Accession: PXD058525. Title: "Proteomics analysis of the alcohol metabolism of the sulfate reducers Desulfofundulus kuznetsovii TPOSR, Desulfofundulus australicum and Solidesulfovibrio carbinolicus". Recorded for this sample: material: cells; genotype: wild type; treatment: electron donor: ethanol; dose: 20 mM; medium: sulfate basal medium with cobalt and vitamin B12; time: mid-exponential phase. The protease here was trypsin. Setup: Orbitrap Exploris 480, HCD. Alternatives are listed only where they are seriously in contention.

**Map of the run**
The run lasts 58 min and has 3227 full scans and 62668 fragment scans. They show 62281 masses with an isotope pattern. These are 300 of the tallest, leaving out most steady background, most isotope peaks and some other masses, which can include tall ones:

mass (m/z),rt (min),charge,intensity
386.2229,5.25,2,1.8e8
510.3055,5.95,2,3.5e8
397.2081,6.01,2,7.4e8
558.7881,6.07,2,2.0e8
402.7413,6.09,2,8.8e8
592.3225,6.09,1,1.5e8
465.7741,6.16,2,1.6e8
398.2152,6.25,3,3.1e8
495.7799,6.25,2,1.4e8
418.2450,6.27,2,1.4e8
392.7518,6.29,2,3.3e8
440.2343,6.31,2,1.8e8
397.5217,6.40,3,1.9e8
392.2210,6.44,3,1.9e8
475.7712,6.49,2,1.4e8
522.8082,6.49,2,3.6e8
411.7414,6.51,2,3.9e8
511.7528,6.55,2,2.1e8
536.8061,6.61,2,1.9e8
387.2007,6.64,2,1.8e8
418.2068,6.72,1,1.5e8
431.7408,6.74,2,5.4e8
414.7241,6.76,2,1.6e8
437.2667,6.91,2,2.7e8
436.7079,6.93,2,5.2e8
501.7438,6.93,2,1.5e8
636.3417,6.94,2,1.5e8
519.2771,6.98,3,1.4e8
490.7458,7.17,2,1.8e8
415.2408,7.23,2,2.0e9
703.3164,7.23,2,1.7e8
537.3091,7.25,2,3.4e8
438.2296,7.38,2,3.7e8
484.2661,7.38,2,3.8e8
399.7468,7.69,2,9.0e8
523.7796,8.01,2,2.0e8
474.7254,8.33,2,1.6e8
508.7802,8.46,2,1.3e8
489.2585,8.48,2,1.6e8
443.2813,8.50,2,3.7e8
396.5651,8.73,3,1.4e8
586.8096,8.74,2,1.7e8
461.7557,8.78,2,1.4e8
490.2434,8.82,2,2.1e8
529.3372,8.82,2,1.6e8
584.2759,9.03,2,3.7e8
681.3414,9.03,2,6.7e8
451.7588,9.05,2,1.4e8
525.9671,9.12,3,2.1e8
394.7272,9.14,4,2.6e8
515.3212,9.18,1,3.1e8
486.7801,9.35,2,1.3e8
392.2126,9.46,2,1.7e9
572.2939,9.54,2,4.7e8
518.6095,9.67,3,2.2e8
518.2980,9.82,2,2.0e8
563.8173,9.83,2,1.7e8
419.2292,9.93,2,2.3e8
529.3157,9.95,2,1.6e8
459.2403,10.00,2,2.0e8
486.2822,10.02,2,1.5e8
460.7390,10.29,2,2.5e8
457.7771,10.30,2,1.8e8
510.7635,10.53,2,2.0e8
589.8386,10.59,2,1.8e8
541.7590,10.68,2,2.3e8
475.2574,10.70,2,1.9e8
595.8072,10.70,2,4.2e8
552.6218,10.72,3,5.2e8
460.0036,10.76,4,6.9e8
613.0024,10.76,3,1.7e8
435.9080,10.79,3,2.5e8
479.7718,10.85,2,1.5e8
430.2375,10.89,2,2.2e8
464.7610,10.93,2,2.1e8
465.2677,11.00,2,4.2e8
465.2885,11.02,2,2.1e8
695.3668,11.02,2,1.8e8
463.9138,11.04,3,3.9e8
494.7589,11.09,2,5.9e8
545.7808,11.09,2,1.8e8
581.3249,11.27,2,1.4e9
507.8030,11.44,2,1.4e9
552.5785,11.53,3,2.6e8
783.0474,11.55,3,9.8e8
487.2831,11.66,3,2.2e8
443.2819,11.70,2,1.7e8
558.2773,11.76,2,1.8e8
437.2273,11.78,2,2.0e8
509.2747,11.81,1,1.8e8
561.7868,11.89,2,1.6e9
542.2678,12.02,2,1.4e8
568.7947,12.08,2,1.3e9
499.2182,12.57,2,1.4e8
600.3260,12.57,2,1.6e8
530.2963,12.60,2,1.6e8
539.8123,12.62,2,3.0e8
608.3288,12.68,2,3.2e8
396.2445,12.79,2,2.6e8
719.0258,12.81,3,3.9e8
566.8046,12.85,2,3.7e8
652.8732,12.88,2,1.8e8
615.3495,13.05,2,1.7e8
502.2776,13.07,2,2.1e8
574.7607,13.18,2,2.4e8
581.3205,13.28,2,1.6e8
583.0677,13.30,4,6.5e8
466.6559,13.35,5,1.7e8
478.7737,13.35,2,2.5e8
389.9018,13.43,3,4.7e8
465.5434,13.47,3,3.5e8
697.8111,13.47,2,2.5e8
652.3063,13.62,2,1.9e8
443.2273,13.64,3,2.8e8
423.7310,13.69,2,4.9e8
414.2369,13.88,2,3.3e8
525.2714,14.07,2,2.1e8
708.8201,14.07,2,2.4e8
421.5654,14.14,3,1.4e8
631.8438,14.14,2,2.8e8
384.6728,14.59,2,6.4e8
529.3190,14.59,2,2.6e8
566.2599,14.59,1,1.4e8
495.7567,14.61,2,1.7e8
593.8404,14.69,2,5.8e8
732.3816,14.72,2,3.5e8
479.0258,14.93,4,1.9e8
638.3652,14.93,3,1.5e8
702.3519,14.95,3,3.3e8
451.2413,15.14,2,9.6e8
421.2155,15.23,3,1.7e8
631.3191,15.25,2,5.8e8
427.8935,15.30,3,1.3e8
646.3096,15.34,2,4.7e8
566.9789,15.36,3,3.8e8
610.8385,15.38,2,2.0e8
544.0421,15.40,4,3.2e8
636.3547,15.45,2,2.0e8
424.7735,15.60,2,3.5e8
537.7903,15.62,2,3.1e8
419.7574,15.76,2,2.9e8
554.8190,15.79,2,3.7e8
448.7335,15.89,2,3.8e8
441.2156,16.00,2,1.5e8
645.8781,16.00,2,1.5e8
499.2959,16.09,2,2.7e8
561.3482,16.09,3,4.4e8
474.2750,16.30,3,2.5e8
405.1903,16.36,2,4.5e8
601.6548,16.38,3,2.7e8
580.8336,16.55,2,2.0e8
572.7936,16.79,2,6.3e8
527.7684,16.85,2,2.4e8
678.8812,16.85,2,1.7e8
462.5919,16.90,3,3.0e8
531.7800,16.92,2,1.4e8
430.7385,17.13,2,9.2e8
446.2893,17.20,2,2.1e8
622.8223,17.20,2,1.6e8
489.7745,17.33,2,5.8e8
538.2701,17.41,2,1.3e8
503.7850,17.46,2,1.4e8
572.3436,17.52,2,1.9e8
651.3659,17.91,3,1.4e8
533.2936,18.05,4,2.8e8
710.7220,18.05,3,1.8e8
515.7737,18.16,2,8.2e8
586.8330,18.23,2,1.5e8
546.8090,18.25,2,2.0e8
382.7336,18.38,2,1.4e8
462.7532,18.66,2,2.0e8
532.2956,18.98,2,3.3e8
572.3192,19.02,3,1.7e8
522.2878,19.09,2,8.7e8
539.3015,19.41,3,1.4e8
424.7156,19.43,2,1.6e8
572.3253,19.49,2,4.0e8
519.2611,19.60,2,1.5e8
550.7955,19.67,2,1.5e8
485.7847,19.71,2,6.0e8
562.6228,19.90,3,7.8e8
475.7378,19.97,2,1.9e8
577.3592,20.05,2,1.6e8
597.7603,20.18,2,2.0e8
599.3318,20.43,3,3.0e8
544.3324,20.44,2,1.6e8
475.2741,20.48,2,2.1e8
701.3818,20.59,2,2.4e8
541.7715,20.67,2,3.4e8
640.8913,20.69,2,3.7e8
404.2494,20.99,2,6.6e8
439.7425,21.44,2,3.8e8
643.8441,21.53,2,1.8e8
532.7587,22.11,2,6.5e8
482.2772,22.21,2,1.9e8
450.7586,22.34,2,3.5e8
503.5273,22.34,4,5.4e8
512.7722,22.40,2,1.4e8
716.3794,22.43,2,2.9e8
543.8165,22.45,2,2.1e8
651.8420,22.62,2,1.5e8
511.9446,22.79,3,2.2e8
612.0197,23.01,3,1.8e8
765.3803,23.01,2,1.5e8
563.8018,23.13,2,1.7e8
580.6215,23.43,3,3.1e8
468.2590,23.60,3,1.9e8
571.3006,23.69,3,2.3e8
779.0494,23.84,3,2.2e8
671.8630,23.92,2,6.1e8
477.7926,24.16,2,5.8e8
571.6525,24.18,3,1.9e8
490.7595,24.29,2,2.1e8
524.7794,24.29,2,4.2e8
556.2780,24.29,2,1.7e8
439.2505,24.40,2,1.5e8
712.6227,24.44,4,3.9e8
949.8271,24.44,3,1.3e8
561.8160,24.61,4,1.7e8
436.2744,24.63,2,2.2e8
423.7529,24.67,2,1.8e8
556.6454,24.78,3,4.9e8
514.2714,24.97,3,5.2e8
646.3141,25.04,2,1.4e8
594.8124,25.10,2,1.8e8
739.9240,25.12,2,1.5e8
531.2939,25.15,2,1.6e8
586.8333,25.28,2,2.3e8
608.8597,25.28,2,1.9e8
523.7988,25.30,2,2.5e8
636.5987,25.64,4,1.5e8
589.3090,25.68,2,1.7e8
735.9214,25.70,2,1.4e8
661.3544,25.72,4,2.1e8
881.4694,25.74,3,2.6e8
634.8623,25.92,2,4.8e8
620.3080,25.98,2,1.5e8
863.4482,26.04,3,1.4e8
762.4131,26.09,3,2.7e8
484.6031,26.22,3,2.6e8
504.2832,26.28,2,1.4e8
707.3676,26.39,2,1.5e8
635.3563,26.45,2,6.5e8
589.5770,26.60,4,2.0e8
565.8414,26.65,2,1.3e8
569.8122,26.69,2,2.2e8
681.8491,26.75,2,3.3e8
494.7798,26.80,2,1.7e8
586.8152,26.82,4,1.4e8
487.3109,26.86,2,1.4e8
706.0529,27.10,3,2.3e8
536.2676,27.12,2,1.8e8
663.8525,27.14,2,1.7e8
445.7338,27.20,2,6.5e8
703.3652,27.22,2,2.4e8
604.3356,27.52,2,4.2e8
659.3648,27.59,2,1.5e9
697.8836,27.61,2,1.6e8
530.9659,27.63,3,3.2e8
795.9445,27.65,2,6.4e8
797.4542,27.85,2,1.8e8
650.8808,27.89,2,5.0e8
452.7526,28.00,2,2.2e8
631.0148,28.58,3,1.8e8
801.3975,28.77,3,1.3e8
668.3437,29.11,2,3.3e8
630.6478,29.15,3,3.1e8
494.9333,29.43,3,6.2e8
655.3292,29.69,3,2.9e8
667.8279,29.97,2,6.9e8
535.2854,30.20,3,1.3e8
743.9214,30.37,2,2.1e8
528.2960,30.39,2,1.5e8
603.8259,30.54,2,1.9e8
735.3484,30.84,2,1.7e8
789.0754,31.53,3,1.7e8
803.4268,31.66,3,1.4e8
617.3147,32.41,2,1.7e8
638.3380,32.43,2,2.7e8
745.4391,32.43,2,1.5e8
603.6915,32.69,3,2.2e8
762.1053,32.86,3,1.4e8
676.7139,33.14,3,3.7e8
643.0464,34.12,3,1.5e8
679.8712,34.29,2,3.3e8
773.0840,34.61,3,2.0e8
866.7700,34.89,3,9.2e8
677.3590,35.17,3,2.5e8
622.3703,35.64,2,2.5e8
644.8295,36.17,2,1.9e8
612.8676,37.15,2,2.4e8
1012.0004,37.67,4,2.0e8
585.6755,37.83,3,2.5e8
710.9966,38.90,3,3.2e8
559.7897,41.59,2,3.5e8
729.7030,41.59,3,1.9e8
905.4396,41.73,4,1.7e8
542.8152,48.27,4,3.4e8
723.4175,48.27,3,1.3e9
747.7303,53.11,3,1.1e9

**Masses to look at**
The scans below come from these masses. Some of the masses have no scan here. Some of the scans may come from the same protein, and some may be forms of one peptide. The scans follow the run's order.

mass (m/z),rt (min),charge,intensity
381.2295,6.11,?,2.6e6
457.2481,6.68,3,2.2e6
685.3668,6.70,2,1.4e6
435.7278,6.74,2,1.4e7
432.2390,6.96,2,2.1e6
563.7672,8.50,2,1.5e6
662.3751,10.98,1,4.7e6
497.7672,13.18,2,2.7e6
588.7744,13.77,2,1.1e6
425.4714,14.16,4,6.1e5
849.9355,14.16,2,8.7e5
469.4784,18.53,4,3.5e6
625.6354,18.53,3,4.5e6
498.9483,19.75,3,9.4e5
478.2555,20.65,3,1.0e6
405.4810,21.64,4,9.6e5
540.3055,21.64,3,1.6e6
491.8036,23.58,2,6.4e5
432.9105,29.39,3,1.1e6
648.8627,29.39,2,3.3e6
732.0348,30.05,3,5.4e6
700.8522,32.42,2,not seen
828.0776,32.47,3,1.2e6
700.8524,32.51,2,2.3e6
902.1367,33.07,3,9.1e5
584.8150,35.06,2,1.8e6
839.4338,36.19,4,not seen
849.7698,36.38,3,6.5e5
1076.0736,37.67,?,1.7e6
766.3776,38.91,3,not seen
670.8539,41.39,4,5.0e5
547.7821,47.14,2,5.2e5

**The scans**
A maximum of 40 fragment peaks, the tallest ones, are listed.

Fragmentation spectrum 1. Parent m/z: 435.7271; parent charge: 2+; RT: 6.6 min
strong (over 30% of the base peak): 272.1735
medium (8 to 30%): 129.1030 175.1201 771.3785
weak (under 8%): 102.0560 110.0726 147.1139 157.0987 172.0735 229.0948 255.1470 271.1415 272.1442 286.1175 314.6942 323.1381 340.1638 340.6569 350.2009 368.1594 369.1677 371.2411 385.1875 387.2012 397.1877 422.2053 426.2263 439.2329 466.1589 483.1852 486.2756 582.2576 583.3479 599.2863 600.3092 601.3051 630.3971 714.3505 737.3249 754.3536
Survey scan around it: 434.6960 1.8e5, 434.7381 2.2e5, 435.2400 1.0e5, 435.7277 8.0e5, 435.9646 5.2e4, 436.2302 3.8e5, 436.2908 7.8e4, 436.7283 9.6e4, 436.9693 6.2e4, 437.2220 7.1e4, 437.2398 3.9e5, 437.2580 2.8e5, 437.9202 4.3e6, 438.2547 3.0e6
Peak labels: 129.1030 [a2]; 157.0987 [b2]; 172.0735 [int. GN]; 175.1201 [y1]; 229.0948 [int. NN]; 255.1470 [y2-NH3]; 271.1415 [b3]; 272.1735 [y2]; 286.1175 [int. GNN]; 368.1594 [b4-NH3]; 385.1875 [b4]; 387.2012 [y3]; 486.2756 [y4]; 582.2576 [b6-NH3]; 599.2863 [b6]; 600.3092 [y5]; 714.3505 [y6]; 754.3536 [y7-NH3]; 771.3785 [y7]
Matches:
- VGNNVDPR [99%]
From: Menaquinone biosynthesis decarboxylase (C3Y92_10255, A0A4P6HLL4, Solidesulfovibrio carbinolicus)

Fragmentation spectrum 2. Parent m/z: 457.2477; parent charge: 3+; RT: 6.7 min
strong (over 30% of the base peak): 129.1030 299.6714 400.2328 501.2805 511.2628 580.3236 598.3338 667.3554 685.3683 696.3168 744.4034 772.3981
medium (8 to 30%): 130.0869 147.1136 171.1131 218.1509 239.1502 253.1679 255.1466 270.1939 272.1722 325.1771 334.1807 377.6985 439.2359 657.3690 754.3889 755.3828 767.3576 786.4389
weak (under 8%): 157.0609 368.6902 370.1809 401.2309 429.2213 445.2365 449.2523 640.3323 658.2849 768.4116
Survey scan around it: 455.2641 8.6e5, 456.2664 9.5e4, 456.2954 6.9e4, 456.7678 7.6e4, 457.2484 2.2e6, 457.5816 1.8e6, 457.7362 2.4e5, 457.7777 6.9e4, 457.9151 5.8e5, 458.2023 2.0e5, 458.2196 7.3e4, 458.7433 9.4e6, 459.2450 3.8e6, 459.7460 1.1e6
Peak labels: 253.1679 [b2-NH3]; 255.1466 [y2-NH3]; 270.1939 [b2]; 272.1722 [y2]; 299.6714 [b6^2]; 334.1807 [b7-H2O^2]; 377.6985 [b8-H2O^2]; 400.2328 [y4]; 501.2805 [y5]; 580.3236 [b6-H2O]; 598.3338 [b6]; 657.3690 [a7]; 667.3554 [b7-H2O]; 685.3683 [b7]; 744.4034 [a8]; 754.3889 [b8-H2O]; 772.3981 [b8]
Matches:
- LRPGSSSSPTGAPR [99%]
From: Peptidase (C3Y92_13915, A0A4P6HSB9, Solidesulfovibrio carbinolicus)

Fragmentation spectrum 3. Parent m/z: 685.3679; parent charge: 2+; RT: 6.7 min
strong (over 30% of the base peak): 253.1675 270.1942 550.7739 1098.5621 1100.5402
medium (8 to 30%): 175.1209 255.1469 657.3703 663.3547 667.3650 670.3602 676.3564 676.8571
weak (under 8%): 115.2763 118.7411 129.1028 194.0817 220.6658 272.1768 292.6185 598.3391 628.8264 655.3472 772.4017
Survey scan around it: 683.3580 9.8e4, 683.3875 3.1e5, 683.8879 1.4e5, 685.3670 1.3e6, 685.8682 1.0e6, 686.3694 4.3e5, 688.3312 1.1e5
Same neutral mass as scan 2, at another charge and at about the same time. The peaks in common include scan 2's b2, b6, b8 and y2.
Peak labels: 175.1209 [y1]; 253.1675 [b2-NH3]; 255.1469 [y2-NH3]; 270.1942 [b2]; 272.1768 [y2]; 550.7739 [y12^2]; 598.3391 [b6]; 628.8264 [y13^2]; 667.3650 [b7-H2O]; 676.3564 [prec-H2O^2]; 676.8571 [prec-NH3^2]; 772.4017 [b8]; 1098.5621 [b12]; 1100.5402 [y12]
Matches:
- LRPGSSSSPTGAPR [90%]
From: Peptidase (C3Y92_13915, A0A4P6HSB9, Solidesulfovibrio carbinolicus)

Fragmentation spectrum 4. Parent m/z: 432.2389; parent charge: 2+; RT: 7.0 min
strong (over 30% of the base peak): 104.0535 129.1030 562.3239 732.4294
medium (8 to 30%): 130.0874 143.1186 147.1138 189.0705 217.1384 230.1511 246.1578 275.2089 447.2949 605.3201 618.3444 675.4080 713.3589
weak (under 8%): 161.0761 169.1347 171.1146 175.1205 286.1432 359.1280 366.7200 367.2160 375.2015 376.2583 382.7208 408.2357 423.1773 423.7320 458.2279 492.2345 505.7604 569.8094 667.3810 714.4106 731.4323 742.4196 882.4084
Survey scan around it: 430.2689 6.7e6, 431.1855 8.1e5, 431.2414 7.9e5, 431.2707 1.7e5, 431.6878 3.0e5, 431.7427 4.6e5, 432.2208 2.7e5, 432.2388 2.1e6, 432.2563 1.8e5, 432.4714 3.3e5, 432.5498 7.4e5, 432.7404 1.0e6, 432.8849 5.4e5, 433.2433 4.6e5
Peak labels: 104.0535 [M immonium]; 129.1030 [y1-H2O]; 130.0874 [y1-NH3]; 143.1186 [int. GI-CO]; 147.1138 [y1]; 161.0761 [a2]; 171.1146 [int. GI]; 189.0705 [b2]; 230.1511 [int. TK]; 275.2089 [y2]; 286.1432 [int. GID]; 366.7200 [y7^2]; 376.2583 [y3]; 447.2949 [y4]; 562.3239 [y5]; 675.4080 [y6]; 732.4294 [y7]
Matches:
- MGIDATKK [99%]
From: Menaquinone biosynthesis decarboxylase (C3Y92_10255, A0A4P6HLL4, Solidesulfovibrio carbinolicus)

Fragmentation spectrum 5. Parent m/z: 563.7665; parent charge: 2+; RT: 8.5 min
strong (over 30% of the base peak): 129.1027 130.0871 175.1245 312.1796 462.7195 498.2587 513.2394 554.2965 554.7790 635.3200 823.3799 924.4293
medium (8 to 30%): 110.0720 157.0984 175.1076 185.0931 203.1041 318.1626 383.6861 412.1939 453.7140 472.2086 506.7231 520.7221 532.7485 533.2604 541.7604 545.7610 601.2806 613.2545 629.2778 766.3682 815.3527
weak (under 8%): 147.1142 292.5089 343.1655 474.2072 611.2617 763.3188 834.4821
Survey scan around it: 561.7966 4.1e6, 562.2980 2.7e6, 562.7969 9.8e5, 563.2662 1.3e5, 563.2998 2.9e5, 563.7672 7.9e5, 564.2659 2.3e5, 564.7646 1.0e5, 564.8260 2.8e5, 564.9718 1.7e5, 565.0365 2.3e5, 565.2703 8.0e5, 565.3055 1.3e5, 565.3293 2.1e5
Peak labels: 110.0720 [H immonium]; 175.1076 [a2]; 185.0931 [b2-H2O]; 203.1041 [b2]; 312.1796 [y2]; 318.1626 [y4^2]; 343.1655 [b4-H2O]; 383.6861 [y5^2]; 412.1939 [y6^2]; 453.7140 [y7-H2O^2]; 462.7195 [y7^2]; 474.2072 [b5-H2O]; 498.2587 [y3]; 513.2394 [y8^2]; 601.2806 [a6]; 611.2617 [b6-H2O]; 629.2778 [b6]; 635.3200 [y4]; 766.3682 [y5]; 815.3527 [b7]; 823.3799 [y6]; 924.4293 [y7]
Matches:
- TTTGMHWHR [99%]
From: Menaquinone biosynthesis decarboxylase (C3Y92_10255, A0A4P6HLL4, Solidesulfovibrio carbinolicus)

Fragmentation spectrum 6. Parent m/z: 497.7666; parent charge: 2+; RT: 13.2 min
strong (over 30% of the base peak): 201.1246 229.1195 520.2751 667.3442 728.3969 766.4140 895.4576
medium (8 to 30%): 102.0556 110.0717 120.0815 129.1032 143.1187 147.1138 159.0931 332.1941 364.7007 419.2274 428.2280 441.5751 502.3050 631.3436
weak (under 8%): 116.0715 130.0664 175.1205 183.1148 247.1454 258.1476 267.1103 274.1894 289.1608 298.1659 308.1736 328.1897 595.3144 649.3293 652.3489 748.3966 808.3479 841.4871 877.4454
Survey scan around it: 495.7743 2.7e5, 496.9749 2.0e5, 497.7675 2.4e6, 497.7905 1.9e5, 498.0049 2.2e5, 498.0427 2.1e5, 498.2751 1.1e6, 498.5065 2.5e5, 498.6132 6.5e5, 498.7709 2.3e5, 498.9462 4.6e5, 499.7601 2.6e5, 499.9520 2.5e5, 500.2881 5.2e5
Peak labels: 102.0556 [E immonium]; 120.0815 [F immonium]; 129.1032 [y1-H2O]; 147.1138 [y1]; 201.1246 [a2]; 229.1195 [b2]; 247.1454 [int. VF]; 258.1476 [y2-NH3]; 328.1897 [b3]; 332.1941 [y3]; 419.2274 [y4]; 520.2751 [y5]; 649.3293 [y6-H2O]; 667.3442 [y6]; 748.3966 [y7-H2O]; 766.4140 [y7]; 877.4454 [y8-H2O]; 895.4576 [y8]
Matches:
- VEVFTSGQK [99%]
From: Response regulator (C3Y92_13530, A0A4P6HS63, Solidesulfovibrio carbinolicus)
Probable co-eluting peptide: AVHESKLPEVEVR (3+), giving 175.1205 [y1]; 274.1894 [y2]; 308.1736 [b3]; 502.3050 [y4]; 631.3436 [y5]; 652.3489 [b6]; 728.3969 [y6]; 841.4871 [y7]

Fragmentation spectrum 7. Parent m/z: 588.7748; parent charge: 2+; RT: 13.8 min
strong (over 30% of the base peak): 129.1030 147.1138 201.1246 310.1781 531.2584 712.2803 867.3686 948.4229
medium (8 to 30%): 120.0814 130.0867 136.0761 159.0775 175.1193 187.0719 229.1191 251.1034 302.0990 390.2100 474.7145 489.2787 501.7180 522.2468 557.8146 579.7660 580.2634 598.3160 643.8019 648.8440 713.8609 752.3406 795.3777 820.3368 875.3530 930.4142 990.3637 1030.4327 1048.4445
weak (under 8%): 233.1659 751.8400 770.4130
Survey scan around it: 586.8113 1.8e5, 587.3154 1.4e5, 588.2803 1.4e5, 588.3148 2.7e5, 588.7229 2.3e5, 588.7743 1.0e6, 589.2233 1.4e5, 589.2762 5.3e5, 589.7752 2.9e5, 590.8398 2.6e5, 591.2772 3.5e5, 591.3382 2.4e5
Peak labels: no assignments
Matches: not identified

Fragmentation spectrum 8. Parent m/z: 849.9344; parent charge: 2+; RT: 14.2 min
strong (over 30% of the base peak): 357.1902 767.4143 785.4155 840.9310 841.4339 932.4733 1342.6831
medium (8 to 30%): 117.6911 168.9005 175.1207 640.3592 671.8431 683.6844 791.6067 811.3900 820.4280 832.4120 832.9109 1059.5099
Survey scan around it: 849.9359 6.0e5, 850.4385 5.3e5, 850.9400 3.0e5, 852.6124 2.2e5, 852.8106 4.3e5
Peak labels: 175.1207 [y1]; 357.1902 [b3]; 640.3592 [y5]; 671.8431 [y11^2]; 767.4143 [b7]; 785.4155 [y13^2]; 840.9310 [prec-H2O^2]; 841.4339 [prec-NH3^2]; 932.4733 [y7]; 1059.5099 [b9]; 1342.6831 [y11]
Matches:
- EARPVVDYEHQSLR [90%]
From: Peptidase (C3Y92_13915, A0A4P6HSB9, Solidesulfovibrio carbinolicus)

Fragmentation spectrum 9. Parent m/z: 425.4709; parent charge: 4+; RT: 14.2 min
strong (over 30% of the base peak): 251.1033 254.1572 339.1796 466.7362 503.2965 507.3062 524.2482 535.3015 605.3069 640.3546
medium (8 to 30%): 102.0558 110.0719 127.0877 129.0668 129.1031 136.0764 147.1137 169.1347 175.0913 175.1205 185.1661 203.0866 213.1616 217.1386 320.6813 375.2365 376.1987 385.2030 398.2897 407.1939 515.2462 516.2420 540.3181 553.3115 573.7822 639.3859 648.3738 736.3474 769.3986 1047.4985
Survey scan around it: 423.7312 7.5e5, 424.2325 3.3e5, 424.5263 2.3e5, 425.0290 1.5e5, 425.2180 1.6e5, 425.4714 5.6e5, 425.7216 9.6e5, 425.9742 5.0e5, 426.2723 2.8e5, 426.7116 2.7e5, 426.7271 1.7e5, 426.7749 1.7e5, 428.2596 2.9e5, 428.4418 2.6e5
Peak labels: 102.0558 [a1]; 110.0719 [H immonium]; 136.0764 [Y immonium]; 175.1205 [y1]; 320.6813 [y5^2]; 339.1796 [b3-H2O]; 375.2365 [y3]; 376.1987 [y6-H2O^2]; 385.2030 [y6^2]; 466.7362 [y7^2]; 503.2965 [y4]; 515.2462 [y8-H2O^2]; 524.2482 [y8^2]; 535.3015 [b5-H2O]; 553.3115 [b5]; 573.7822 [y9^2]; 640.3546 [y5]; 769.3986 [y6]; 1047.4985 [y8]
Matches:
- EARPVVDYEHQSLR [99%]
From: Peptidase (C3Y92_13915, A0A4P6HSB9, Solidesulfovibrio carbinolicus)

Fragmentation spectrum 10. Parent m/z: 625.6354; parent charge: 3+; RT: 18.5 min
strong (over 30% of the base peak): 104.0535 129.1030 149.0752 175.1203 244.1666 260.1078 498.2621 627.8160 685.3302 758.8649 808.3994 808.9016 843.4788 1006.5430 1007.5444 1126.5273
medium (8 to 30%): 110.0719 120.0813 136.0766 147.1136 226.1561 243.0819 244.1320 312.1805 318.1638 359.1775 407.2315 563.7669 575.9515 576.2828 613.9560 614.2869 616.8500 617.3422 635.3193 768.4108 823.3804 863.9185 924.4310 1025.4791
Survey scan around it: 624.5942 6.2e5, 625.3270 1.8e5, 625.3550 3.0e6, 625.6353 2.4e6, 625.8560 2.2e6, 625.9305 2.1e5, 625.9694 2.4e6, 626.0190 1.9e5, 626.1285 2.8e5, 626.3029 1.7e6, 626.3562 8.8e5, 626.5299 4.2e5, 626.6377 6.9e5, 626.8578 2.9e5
Relative to scan 5, this peptide measures about 748.37 Da heavier. Recurring here: that scan's y2, y3, y4, y4^2, y6 and y7.
Peak labels: 104.0535 [M immonium]; 110.0719 [H immonium]; 120.0813 [F immonium]; 175.1203 [y1]; 243.0819 [b2-NH3]; 244.1320 [int. DK]; 260.1078 [b2]; 312.1805 [y2]; 318.1638 [y4^2]; 359.1775 [b3]; 498.2621 [y3]; 563.7669 [y9^2]; 627.8160 [y10^2]; 635.3193 [y4]; 685.3302 [y11^2]; 758.8649 [y12^2]; 808.3994 [y13^2]; 808.9016 [y13^2 iso1]; 823.3804 [y6]; 863.9185 [y14-NH3^2]; 924.4310 [y7]; 1025.4791 [y8]; 1126.5273 [y9]
Matches:
- MQVFDKTTTGMHWHR [99%]
From: Menaquinone biosynthesis decarboxylase (C3Y92_10255, A0A4P6HLL4, Solidesulfovibrio carbinolicus)

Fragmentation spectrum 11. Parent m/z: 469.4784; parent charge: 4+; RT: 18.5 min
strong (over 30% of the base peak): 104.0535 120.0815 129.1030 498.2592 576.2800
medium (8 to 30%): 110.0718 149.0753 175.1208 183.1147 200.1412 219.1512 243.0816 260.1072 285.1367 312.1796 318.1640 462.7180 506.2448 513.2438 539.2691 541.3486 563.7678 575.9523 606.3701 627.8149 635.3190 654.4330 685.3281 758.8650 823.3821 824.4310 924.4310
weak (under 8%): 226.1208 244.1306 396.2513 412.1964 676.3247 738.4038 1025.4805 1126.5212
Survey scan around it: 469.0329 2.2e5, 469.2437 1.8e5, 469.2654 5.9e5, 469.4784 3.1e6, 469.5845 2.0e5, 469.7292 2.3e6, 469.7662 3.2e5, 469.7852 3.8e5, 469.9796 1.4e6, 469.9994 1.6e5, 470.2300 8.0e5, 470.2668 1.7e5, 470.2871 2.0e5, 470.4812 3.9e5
The same neutral mass as scan 10, in a different charge state and at about the same time. Shared peaks include that scan's y6, y7, y8, y9, y9^2, y10^2, y11^2 and y12^2.
Peak labels: 104.0535 [M immonium]; 110.0718 [H immonium]; 120.0815 [F immonium]; 175.1208 [y1]; 243.0816 [b2-NH3]; 244.1306 [int. DK]; 260.1072 [b2]; 312.1796 [y2]; 318.1640 [y4^2]; 412.1964 [y6^2]; 462.7180 [y7^2]; 498.2592 [y3]; 506.2448 [b4]; 513.2438 [y8^2]; 539.2691 [y13^3]; 563.7678 [y9^2]; 627.8149 [y10^2]; 635.3190 [y4]; 676.3247 [y11-H2O^2]; 685.3281 [y11^2]; 758.8650 [y12^2]; 823.3821 [y6]; 924.4310 [y7]; 1025.4805 [y8]; 1126.5212 [y9]
Matches:
- MQVFDKTTTGMHWHR [99%]
From: Menaquinone biosynthesis decarboxylase (C3Y92_10255, A0A4P6HLL4, Solidesulfovibrio carbinolicus)

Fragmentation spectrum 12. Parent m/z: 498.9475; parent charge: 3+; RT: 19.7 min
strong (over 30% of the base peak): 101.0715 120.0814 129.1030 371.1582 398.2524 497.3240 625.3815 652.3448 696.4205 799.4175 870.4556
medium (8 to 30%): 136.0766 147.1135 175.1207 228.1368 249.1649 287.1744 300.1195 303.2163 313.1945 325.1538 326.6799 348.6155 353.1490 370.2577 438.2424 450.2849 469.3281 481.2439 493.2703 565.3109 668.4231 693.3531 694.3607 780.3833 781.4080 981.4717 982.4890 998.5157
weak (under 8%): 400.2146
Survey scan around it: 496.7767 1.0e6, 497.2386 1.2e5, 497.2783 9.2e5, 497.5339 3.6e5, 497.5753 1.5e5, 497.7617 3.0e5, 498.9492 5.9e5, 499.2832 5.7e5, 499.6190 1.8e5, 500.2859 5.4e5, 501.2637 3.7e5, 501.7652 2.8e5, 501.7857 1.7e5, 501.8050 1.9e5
Peak labels: 101.0715 [Q immonium]; 120.0814 [F immonium]; 175.1207 [y1]; 228.1368 [int. VQ]; 249.1649 [b5^2]; 303.2163 [y2]; 313.1945 [b6^2]; 326.6799 [y5^2]; 370.2577 [a4]; 398.2524 [b4]; 400.2146 [y6^2]; 450.2849 [y3]; 469.3281 [a5]; 493.2703 [prec-NH3^3]; 497.3240 [b5]; 565.3109 [y4]; 625.3815 [b6]; 652.3448 [y5]; 668.4231 [a7]; 696.4205 [b7]; 781.4080 [y6-H2O]; 799.4175 [y6]; 870.4556 [y7]; 998.5157 [y8]
Matches:
- RAAVVQAFSDFKR [99%]
From: Alcohol dehydrogenase (C3Y92_10025, A0A4P6HLS0, Solidesulfovibrio carbinolicus)

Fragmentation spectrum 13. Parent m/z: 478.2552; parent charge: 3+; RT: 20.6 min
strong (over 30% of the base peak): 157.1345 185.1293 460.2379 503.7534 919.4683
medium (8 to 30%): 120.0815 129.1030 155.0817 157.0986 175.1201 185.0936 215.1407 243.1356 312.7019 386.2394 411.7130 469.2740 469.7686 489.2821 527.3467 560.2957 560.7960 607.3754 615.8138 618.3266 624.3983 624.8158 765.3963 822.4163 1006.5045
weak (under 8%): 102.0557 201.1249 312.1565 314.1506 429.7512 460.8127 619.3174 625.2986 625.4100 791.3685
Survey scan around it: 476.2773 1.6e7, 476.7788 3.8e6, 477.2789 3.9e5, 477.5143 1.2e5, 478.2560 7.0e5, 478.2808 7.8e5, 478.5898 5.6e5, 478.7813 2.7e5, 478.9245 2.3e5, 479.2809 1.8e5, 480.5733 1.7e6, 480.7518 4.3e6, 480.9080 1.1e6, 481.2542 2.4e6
Peak labels: 102.0557 [E immonium]; 120.0815 [F immonium]; 129.1030 [y1-H2O]; 155.0817 [int. PG]; 157.0986 [int. SP-CO]; 157.1345 [a2]; 185.0936 [int. SP]; 185.1293 [b2]; 201.1249 [int. LS]; 215.1407 [int. LE-CO]; 243.1356 [int. LE]; 411.7130 [y7^2]; 460.2379 [y8^2]; 489.2821 [y4]; 503.7534 [y9^2]; 560.2957 [y10^2]; 560.7960 [y10^2 iso1]; 615.8138 [y11-H2O^2]; 618.3266 [y5]; 624.8158 [y11^2]; 765.3963 [y6]; 822.4163 [y7]; 919.4683 [y8]; 1006.5045 [y9]
Matches:
- ALELSPGFEEGRK [99%]
From: Response regulator (C3Y92_13530, A0A4P6HS63, Solidesulfovibrio carbinolicus)

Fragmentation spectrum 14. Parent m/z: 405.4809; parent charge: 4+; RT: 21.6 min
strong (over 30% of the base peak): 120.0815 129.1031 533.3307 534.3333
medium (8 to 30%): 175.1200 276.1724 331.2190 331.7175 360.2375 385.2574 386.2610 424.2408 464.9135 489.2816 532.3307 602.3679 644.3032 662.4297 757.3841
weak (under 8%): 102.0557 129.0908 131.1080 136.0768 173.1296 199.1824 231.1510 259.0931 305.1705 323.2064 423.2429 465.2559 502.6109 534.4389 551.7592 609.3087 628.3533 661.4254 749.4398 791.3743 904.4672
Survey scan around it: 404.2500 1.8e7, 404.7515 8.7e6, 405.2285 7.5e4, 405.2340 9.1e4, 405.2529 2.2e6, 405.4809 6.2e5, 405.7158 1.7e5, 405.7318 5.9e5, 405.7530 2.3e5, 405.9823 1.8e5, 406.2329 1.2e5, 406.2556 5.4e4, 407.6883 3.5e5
Peak labels: 102.0557 [E immonium]; 120.0815 [F immonium]; 175.1200 [y1]; 199.1824 [a2]; 360.2375 [y3]; 464.9135 [y12^3]; 489.2816 [y4]; 502.6109 [y13^3]; 602.3679 [y5]; 749.4398 [y6]
Matches:
- LLGRTEAEFLEGKR [99%]
From: Peptidase (C3Y92_13915, A0A4P6HSB9, Solidesulfovibrio carbinolicus)

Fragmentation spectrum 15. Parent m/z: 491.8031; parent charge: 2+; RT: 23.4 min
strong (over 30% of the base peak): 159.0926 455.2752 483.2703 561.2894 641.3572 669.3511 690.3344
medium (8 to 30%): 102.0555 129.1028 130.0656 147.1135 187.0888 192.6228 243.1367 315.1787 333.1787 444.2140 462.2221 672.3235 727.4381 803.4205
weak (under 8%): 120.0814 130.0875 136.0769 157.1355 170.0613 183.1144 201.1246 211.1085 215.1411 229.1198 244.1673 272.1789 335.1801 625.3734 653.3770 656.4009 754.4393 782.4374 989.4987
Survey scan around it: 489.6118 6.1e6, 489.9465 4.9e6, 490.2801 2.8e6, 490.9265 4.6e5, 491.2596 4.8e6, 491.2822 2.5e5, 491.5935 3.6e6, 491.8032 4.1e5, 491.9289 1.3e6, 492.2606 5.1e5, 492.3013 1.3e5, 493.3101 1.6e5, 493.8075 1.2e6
Peak labels: 102.0555 [E immonium]; 129.1028 [y1-H2O]; 130.0875 [y1-NH3]; 147.1135 [y1]; 244.1673 [y2]; 656.4009 [y6]; 727.4381 [y7]
Matches:
- AAIAEGILPK [80%]
From: Peptidase (C3Y92_13915, A0A4P6HSB9, Solidesulfovibrio carbinolicus), if the peptide is right
Probable co-eluting peptide: RGTPAWLEVEGEK (3+), giving 315.1787 [b3]; 333.1787 [y3]; 462.2221 [y4]; 483.2703 [b5]; 561.2894 [y5]; 669.3511 [b6]; 690.3344 [y6]; 989.4987 [y8]

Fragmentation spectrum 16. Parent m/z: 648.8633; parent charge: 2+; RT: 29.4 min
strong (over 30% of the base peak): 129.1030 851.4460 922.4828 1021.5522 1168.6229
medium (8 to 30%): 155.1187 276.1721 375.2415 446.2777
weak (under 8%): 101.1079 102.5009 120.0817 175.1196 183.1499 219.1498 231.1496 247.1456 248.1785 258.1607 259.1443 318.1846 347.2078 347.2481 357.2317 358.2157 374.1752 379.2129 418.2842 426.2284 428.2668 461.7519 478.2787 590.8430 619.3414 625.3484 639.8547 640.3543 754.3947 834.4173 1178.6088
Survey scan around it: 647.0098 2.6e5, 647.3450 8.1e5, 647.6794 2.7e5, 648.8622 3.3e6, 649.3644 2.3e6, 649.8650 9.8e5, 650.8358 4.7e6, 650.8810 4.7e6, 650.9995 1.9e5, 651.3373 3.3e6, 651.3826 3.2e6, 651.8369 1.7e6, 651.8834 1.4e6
Peak labels: 101.1079 [a1]; 120.0817 [F immonium]; 175.1196 [y1]; 219.1498 [int. FV-CO]; 247.1456 [int. FV]; 248.1785 [a2]; 258.1607 [b2-H2O]; 259.1443 [b2-NH3]; 276.1721 [b2]; 318.1846 [int. FVA]; 347.2481 [a3]; 357.2317 [b3-H2O]; 358.2157 [b3-NH3]; 374.1752 [int. PEF]; 375.2415 [b3]; 379.2129 [y3]; 418.2842 [a4]; 426.2284 [y7^2]; 428.2668 [b4-H2O]; 446.2777 [b4]; 478.2787 [y4]; 625.3484 [y5]; 639.8547 [prec-H2O^2]; 640.3543 [prec-NH3^2]; 754.3947 [y6]; 834.4173 [y7-NH3]; 851.4460 [y7]; 922.4828 [y8]; 1021.5522 [y9]; 1168.6229 [y10]
Matches:
- KFVAPEFVFGR [99%]
From: Alcohol dehydrogenase (C3Y92_10025, A0A4P6HLS0, Solidesulfovibrio carbinolicus)

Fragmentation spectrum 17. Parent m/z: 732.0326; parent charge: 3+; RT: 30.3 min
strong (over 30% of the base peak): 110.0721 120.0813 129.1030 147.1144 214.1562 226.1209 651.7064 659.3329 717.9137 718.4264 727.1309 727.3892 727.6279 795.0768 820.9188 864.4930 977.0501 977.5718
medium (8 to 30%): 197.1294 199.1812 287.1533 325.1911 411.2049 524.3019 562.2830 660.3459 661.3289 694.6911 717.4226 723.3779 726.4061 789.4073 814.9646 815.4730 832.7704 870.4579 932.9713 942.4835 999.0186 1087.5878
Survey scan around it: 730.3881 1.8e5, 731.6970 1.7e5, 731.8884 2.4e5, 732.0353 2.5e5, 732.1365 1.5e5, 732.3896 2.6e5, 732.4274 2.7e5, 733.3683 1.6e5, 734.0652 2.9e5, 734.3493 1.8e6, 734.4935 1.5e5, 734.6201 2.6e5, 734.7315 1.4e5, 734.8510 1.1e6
Peak labels: no assignments
Matches: unassigned

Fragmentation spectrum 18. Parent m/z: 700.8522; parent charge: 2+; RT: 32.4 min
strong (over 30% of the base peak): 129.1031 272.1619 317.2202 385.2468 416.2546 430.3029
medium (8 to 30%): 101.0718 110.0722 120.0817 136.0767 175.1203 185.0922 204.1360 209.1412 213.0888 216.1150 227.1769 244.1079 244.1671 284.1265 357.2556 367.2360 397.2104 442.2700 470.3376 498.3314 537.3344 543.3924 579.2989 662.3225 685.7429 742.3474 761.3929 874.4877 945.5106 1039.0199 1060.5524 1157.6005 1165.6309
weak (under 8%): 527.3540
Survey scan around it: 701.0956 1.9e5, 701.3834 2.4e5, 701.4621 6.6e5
Peak labels: 129.1031 [y1-H2O]; 216.1150 [a2]; 244.1079 [b2]; 284.1265 [int. PDA]; 397.2104 [int. PDAL]; 416.2546 [y4]; 579.2989 [y11^2]; 662.3225 [y6]; 761.3929 [y7]; 874.4877 [y8]; 945.5106 [y9]; 1060.5524 [y10]; 1157.6005 [y11]
Matches:
- GWPDALVMDPATK [99%]
From: Menaquinone biosynthesis decarboxylase (C3Y92_10255, A0A4P6HLL4, Solidesulfovibrio carbinolicus)

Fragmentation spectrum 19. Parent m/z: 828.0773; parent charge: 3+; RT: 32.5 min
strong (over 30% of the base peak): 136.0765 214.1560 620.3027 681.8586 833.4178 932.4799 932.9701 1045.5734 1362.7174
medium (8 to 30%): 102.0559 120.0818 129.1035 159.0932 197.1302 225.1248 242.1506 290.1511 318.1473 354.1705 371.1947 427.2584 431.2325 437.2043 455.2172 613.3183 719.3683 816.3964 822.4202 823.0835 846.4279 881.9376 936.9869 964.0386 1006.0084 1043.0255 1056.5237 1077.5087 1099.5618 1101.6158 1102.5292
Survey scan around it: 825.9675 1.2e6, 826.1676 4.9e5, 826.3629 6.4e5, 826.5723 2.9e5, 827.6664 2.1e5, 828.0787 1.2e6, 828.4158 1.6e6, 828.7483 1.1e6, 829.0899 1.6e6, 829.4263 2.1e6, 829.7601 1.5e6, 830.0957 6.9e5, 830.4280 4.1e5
Peak labels: no assignments
Matches: unknown

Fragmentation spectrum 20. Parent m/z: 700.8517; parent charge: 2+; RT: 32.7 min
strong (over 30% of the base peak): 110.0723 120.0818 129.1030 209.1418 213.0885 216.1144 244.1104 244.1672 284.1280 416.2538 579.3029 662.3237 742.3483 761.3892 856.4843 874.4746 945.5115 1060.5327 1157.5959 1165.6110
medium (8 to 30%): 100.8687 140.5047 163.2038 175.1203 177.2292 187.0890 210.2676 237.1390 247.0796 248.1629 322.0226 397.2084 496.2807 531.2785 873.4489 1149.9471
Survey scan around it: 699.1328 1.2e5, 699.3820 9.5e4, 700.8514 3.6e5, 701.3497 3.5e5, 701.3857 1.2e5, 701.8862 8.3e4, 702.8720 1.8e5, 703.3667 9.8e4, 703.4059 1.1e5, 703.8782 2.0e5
The same precursor as scan 18 and at about the same time. Shared peaks include that scan's y4, y6, y7, y8, y9, y10, y11 and y11^2.
Peak labels: 129.1030 [y1-H2O]; 213.0885 [int. PD]; 216.1144 [a2]; 244.1104 [b2]; 248.1629 [y2]; 284.1280 [int. PDA]; 397.2084 [int. PDAL]; 416.2538 [y4]; 496.2807 [int. PDALV]; 531.2785 [y5]; 579.3029 [y11^2]; 662.3237 [y6]; 761.3892 [y7]; 874.4746 [y8]; 945.5115 [y9]; 1060.5327 [y10]; 1157.5959 [y11]
Matches:
- GWPDALVMDPATK [99%]
From: Menaquinone biosynthesis decarboxylase (C3Y92_10255, A0A4P6HLL4, Solidesulfovibrio carbinolicus)

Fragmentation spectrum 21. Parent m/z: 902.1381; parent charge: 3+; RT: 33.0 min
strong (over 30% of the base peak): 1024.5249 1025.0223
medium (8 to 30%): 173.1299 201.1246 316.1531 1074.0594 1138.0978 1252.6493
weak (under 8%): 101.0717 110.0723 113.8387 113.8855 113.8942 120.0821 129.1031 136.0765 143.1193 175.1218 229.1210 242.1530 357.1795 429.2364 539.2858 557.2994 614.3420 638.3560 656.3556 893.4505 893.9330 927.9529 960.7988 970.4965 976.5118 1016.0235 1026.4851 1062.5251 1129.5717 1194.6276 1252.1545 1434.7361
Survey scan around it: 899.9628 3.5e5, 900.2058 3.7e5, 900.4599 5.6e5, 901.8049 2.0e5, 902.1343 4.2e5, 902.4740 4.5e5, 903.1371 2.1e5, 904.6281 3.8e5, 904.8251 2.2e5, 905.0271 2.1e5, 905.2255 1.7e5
Peak labels: 101.0717 [Q immonium]; 120.0821 [F immonium]; 136.0765 [Y immonium]; 173.1299 [a2]; 175.1218 [y1]; 201.1246 [b2]; 229.1210 [int. DL]; 242.1530 [int. LQ]; 316.1531 [b3]; 357.1795 [int. DLQ]; 429.2364 [b4]; 539.2858 [b5-H2O]; 557.2994 [b5]; 614.3420 [y5]; 638.3560 [b6-H2O]; 656.3556 [b6]; 1016.0235 [y18-NH3^2]; 1024.5249 [y18^2]; 1025.0223 [y18^2 iso1]; 1062.5251 [y9]; 1074.0594 [y19^2]; 1129.5717 [y20-NH3^2]; 1138.0978 [y20^2]; 1194.6276 [y21^2]; 1252.1545 [y22^2]; 1252.6493 [y22^2 iso1]
Matches:
- TVDLQVPANSQFVLEGYVEPGERR at M+1 [90%]
From: Menaquinone biosynthesis decarboxylase (C3Y92_10255, A0A4P6HLL4, Solidesulfovibrio carbinolicus)

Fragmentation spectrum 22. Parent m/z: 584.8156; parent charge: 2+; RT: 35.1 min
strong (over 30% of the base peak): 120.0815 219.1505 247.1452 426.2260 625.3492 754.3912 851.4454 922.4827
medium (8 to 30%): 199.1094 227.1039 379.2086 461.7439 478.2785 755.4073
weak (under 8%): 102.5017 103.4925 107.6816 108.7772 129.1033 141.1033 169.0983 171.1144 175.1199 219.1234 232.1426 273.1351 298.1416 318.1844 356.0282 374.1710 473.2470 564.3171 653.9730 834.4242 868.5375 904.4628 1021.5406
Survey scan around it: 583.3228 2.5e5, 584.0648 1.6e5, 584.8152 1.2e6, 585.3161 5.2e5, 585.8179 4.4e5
Compared with scan 16, the neutral mass is about 128.10 Da lighter. Shared peaks include that scan's y1, y3, y4, y5, y6, y7, y7^2 and y8. Moved by the same mass: scan 16's b3 to 247.1452 (b2 here), b4 to 318.1844 (b3 here).
Peak labels: 120.0815 [F immonium]; 141.1033 [int. AP-CO]; 169.0983 [int. AP]; 171.1144 [int. VA]; 175.1199 [y1]; 199.1094 [int. PE-CO]; 219.1505 [a2]; 227.1039 [int. PE]; 232.1426 [y2]; 247.1452 [b2]; 298.1416 [int. APE]; 318.1844 [b3]; 374.1710 [int. PEF]; 379.2086 [y3]; 426.2260 [y7^2]; 461.7439 [y8^2]; 478.2785 [y4]; 625.3492 [y5]; 754.3912 [y6]; 834.4242 [y7-NH3]; 851.4454 [y7]; 922.4827 [y8]
Matches:
- FVAPEFVFGR [99%]
From: Alcohol dehydrogenase (C3Y92_10025, A0A4P6HLS0, Solidesulfovibrio carbinolicus)

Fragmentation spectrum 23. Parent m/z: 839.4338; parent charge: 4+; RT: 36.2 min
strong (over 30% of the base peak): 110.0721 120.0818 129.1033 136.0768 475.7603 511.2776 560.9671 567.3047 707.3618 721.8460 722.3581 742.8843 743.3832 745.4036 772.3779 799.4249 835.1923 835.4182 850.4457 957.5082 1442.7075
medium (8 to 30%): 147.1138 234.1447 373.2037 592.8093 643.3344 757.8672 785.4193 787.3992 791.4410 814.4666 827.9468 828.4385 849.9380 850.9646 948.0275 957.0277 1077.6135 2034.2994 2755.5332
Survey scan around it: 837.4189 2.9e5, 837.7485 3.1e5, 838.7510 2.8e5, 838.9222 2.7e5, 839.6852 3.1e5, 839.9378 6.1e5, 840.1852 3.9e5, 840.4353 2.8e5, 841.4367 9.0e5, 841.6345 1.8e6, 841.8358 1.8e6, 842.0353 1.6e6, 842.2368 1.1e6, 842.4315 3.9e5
Peak labels: 110.0721 [H immonium]; 120.0818 [F immonium]; 129.1033 [y1-H2O]; 136.0768 [Y immonium]; 147.1138 [y1]; 234.1447 [y2]; 373.2037 [y6^2]; 475.7603 [b10^2]; 511.2776 [b11^2]; 592.8093 [b12^2]; 643.3344 [b13^2]; 707.3618 [b14^2]; 721.8460 [y12^2]; 742.8843 [b15^2]; 743.3832 [b15^2 iso1]; 745.4036 [y6]; 772.3779 [y13^2]; 799.4249 [b16^2]; 849.9380 [b17^2]; 850.4457 [b17^2 iso1]; 957.0277 [b19^2]; 1442.7075 [y12]
Matches:
- KSGDLAGALHAYTQALTLTPEDENIHFNISK [90%]
From: Response regulator (C3Y92_13530, A0A4P6HS63, Solidesulfovibrio carbinolicus)

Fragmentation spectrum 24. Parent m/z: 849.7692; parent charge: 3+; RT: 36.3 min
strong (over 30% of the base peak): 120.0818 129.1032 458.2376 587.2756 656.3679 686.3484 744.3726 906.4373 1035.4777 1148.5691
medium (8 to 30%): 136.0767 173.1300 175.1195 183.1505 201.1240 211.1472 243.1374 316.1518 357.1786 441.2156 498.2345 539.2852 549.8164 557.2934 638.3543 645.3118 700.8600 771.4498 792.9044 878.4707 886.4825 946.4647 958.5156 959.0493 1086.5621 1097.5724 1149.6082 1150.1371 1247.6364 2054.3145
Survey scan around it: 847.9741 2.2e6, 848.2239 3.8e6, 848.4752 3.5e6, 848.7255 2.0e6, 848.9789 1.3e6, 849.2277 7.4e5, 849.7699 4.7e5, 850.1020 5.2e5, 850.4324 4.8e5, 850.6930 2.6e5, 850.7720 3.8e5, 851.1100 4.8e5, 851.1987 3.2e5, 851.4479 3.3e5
Peak labels: 120.0818 [F immonium]; 136.0767 [Y immonium]; 173.1300 [a2]; 175.1195 [y1]; 201.1240 [b2]; 316.1518 [b3]; 357.1786 [int. DLQ]; 441.2156 [y4-NH3]; 458.2376 [y4]; 498.2345 [int. PANSQ]; 539.2852 [b5-H2O]; 557.2934 [b5]; 587.2756 [y5]; 638.3543 [b6-H2O]; 656.3679 [b6]; 686.3484 [y6]; 906.4373 [y8]; 946.4647 [y17^2]; 1035.4777 [y9]; 1148.5691 [y10]; 1247.6364 [y11]
Matches:
- TVDLQVPANSQFVLEGYVEPGER [99%]
From: Menaquinone biosynthesis decarboxylase (C3Y92_10255, A0A4P6HLL4, Solidesulfovibrio carbinolicus)

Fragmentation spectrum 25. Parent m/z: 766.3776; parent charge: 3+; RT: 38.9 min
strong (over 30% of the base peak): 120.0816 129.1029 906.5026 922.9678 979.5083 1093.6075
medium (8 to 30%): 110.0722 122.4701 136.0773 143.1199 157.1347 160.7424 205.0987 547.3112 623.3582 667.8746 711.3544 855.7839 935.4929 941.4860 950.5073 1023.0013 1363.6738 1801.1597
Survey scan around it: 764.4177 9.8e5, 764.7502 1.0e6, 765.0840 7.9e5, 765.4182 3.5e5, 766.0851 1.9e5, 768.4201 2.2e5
Peak labels: no assignments
Matches: unknown

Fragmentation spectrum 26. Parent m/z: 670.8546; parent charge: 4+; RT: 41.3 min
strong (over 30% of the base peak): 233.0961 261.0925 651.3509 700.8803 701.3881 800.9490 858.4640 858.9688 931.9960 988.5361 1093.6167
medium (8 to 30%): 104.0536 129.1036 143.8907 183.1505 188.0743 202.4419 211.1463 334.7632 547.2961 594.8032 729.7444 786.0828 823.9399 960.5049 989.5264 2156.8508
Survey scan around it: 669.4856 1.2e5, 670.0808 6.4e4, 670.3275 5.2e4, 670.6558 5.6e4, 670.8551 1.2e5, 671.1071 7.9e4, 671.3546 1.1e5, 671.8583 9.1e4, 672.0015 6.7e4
Peak labels: 104.0536 [M immonium]; 183.1505 [int. PI-CO]; 211.1463 [int. PI]; 233.0961 [a2]; 261.0925 [b2]; 594.8032 [y10^2]; 651.3509 [y11^2]; 700.8803 [y12^2]; 701.3881 [y12^2 iso1]; 800.9490 [y14^2]; 858.4640 [y15^2]; 858.9688 [y15^2 iso1]; 931.9960 [y16^2]; 988.5361 [y17^2]; 1093.6167 [y19^2]
Matches:
- MEFSPILFDTVVIVSKNEDNARR [90%]
From: Response regulator (C3Y92_13530, A0A4P6HS63, Solidesulfovibrio carbinolicus)

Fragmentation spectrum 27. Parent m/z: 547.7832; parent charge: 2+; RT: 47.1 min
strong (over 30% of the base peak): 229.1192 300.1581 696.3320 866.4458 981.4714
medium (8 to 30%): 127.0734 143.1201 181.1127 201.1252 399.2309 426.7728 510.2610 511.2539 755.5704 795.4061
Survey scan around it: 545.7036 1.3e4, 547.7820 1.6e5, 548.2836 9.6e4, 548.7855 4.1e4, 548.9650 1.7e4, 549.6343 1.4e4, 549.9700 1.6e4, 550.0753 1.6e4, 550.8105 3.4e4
Peak labels: 201.1252 [a2]; 229.1192 [b2]; 300.1581 [b3]; 399.2309 [b4]; 510.2610 [y5]; 696.3320 [y6]; 795.4061 [y7]; 866.4458 [y8]; 981.4714 [y9]
Matches:
- IDAVWGELGL plus a sodium ion in place of a proton (+21.982 Da), site not determined [90%]
From: Menaquinone biosynthesis decarboxylase (C3Y92_10255, A0A4P6HLL4, Solidesulfovibrio carbinolicus)

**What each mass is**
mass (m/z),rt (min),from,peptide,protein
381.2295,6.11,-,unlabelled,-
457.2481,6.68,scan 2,LRPGSSSSPTGAPR,Peptidase (A0A4P6HSB9)
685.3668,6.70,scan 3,LRPGSSSSPTGAPR,Peptidase (A0A4P6HSB9)
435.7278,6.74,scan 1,VGNNVDPR,Menaquinone biosynthesis decarboxylase (A0A4P6HLL4)
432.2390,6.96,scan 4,MGIDATKK,Menaquinone biosynthesis decarboxylase (A0A4P6HLL4)
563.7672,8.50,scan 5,TTTGMHWHR,Menaquinone biosynthesis decarboxylase (A0A4P6HLL4)
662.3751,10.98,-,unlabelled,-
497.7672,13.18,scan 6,VEVFTSGQK,Response regulator (A0A4P6HS63)
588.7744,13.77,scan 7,unlabelled,-
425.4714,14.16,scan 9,EARPVVDYEHQSLR,Peptidase (A0A4P6HSB9)
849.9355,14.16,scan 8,EARPVVDYEHQSLR,Peptidase (A0A4P6HSB9)
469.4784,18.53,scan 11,MQVFDKTTTGMHWHR,Menaquinone biosynthesis decarboxylase (A0A4P6HLL4)
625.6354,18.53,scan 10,MQVFDKTTTGMHWHR,Menaquinone biosynthesis decarboxylase (A0A4P6HLL4)
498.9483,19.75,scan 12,RAAVVQAFSDFKR,Alcohol dehydrogenase (A0A4P6HLS0)
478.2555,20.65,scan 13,ALELSPGFEEGRK,Response regulator (A0A4P6HS63)
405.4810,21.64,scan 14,LLGRTEAEFLEGKR,Peptidase (A0A4P6HSB9)
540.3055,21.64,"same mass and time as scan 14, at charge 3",LLGRTEAEFLEGKR,Peptidase (A0A4P6HSB9)
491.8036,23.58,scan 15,AAIAEGILPK (uncertain),"Peptidase (A0A4P6HSB9), if the peptide is right"
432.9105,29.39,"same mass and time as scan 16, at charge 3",KFVAPEFVFGR,Alcohol dehydrogenase (A0A4P6HLS0)
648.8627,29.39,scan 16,KFVAPEFVFGR,Alcohol dehydrogenase (A0A4P6HLS0)
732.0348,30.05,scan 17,unlabelled,-
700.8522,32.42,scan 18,GWPDALVMDPATK,Menaquinone biosynthesis decarboxylase (A0A4P6HLL4)
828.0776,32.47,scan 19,unlabelled,-
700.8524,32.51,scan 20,GWPDALVMDPATK,Menaquinone biosynthesis decarboxylase (A0A4P6HLL4)
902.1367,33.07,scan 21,TVDLQVPANSQFVLEGYVEPGERR at M+1,Menaquinone biosynthesis decarboxylase (A0A4P6HLL4)
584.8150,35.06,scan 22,FVAPEFVFGR,Alcohol dehydrogenase (A0A4P6HLS0)
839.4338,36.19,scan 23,KSGDLAGALHAYTQALTLTPEDENIHFNISK,Response regulator (A0A4P6HS63)
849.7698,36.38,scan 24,TVDLQVPANSQFVLEGYVEPGER,Menaquinone biosynthesis decarboxylase (A0A4P6HLL4)
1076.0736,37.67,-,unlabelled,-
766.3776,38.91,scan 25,unlabelled,-
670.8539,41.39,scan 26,MEFSPILFDTVVIVSKNEDNARR,Response regulator (A0A4P6HS63)
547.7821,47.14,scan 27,IDAVWGELGL with a sodium ion in place of a proton (+21.982 Da); the site is not settled,Menaquinone biosynthesis decarboxylase (A0A4P6HLL4)

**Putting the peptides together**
- Scans 1, 4, 5, 10, 11, 18, 20, 21, 24 and 27: 8 peptides of Menaquinone biosynthesis decarboxylase (C3Y92_10255, A0A4P6HLL4, Solidesulfovibrio carbinolicus). These scans cover residues 175-189, 252-275, 408-415, 441-448, 457-469 and 472-481 of its 481 residues.
- Scans 2, 3, 8, 9 and 14: 3 peptides of Peptidase (C3Y92_13915, A0A4P6HSB9, Solidesulfovibrio carbinolicus). These scans cover residues 73-86, 217-230 and 243-256 of its 295 residues. Scan 15 may belong here too.
- Scans 6, 13, 23 and 26: 4 peptides of Response regulator (C3Y92_13530, A0A4P6HS63, Solidesulfovibrio carbinolicus). These scans cover residues 1-23, 36-44, 269-299 and 317-329 of its 358 residues.
- Scans 12, 16 and 22: 3 peptides of Alcohol dehydrogenase (C3Y92_10025, A0A4P6HLS0, Solidesulfovibrio carbinolicus). These scans cover residues 11-21 and 326-338 of its 393 residues.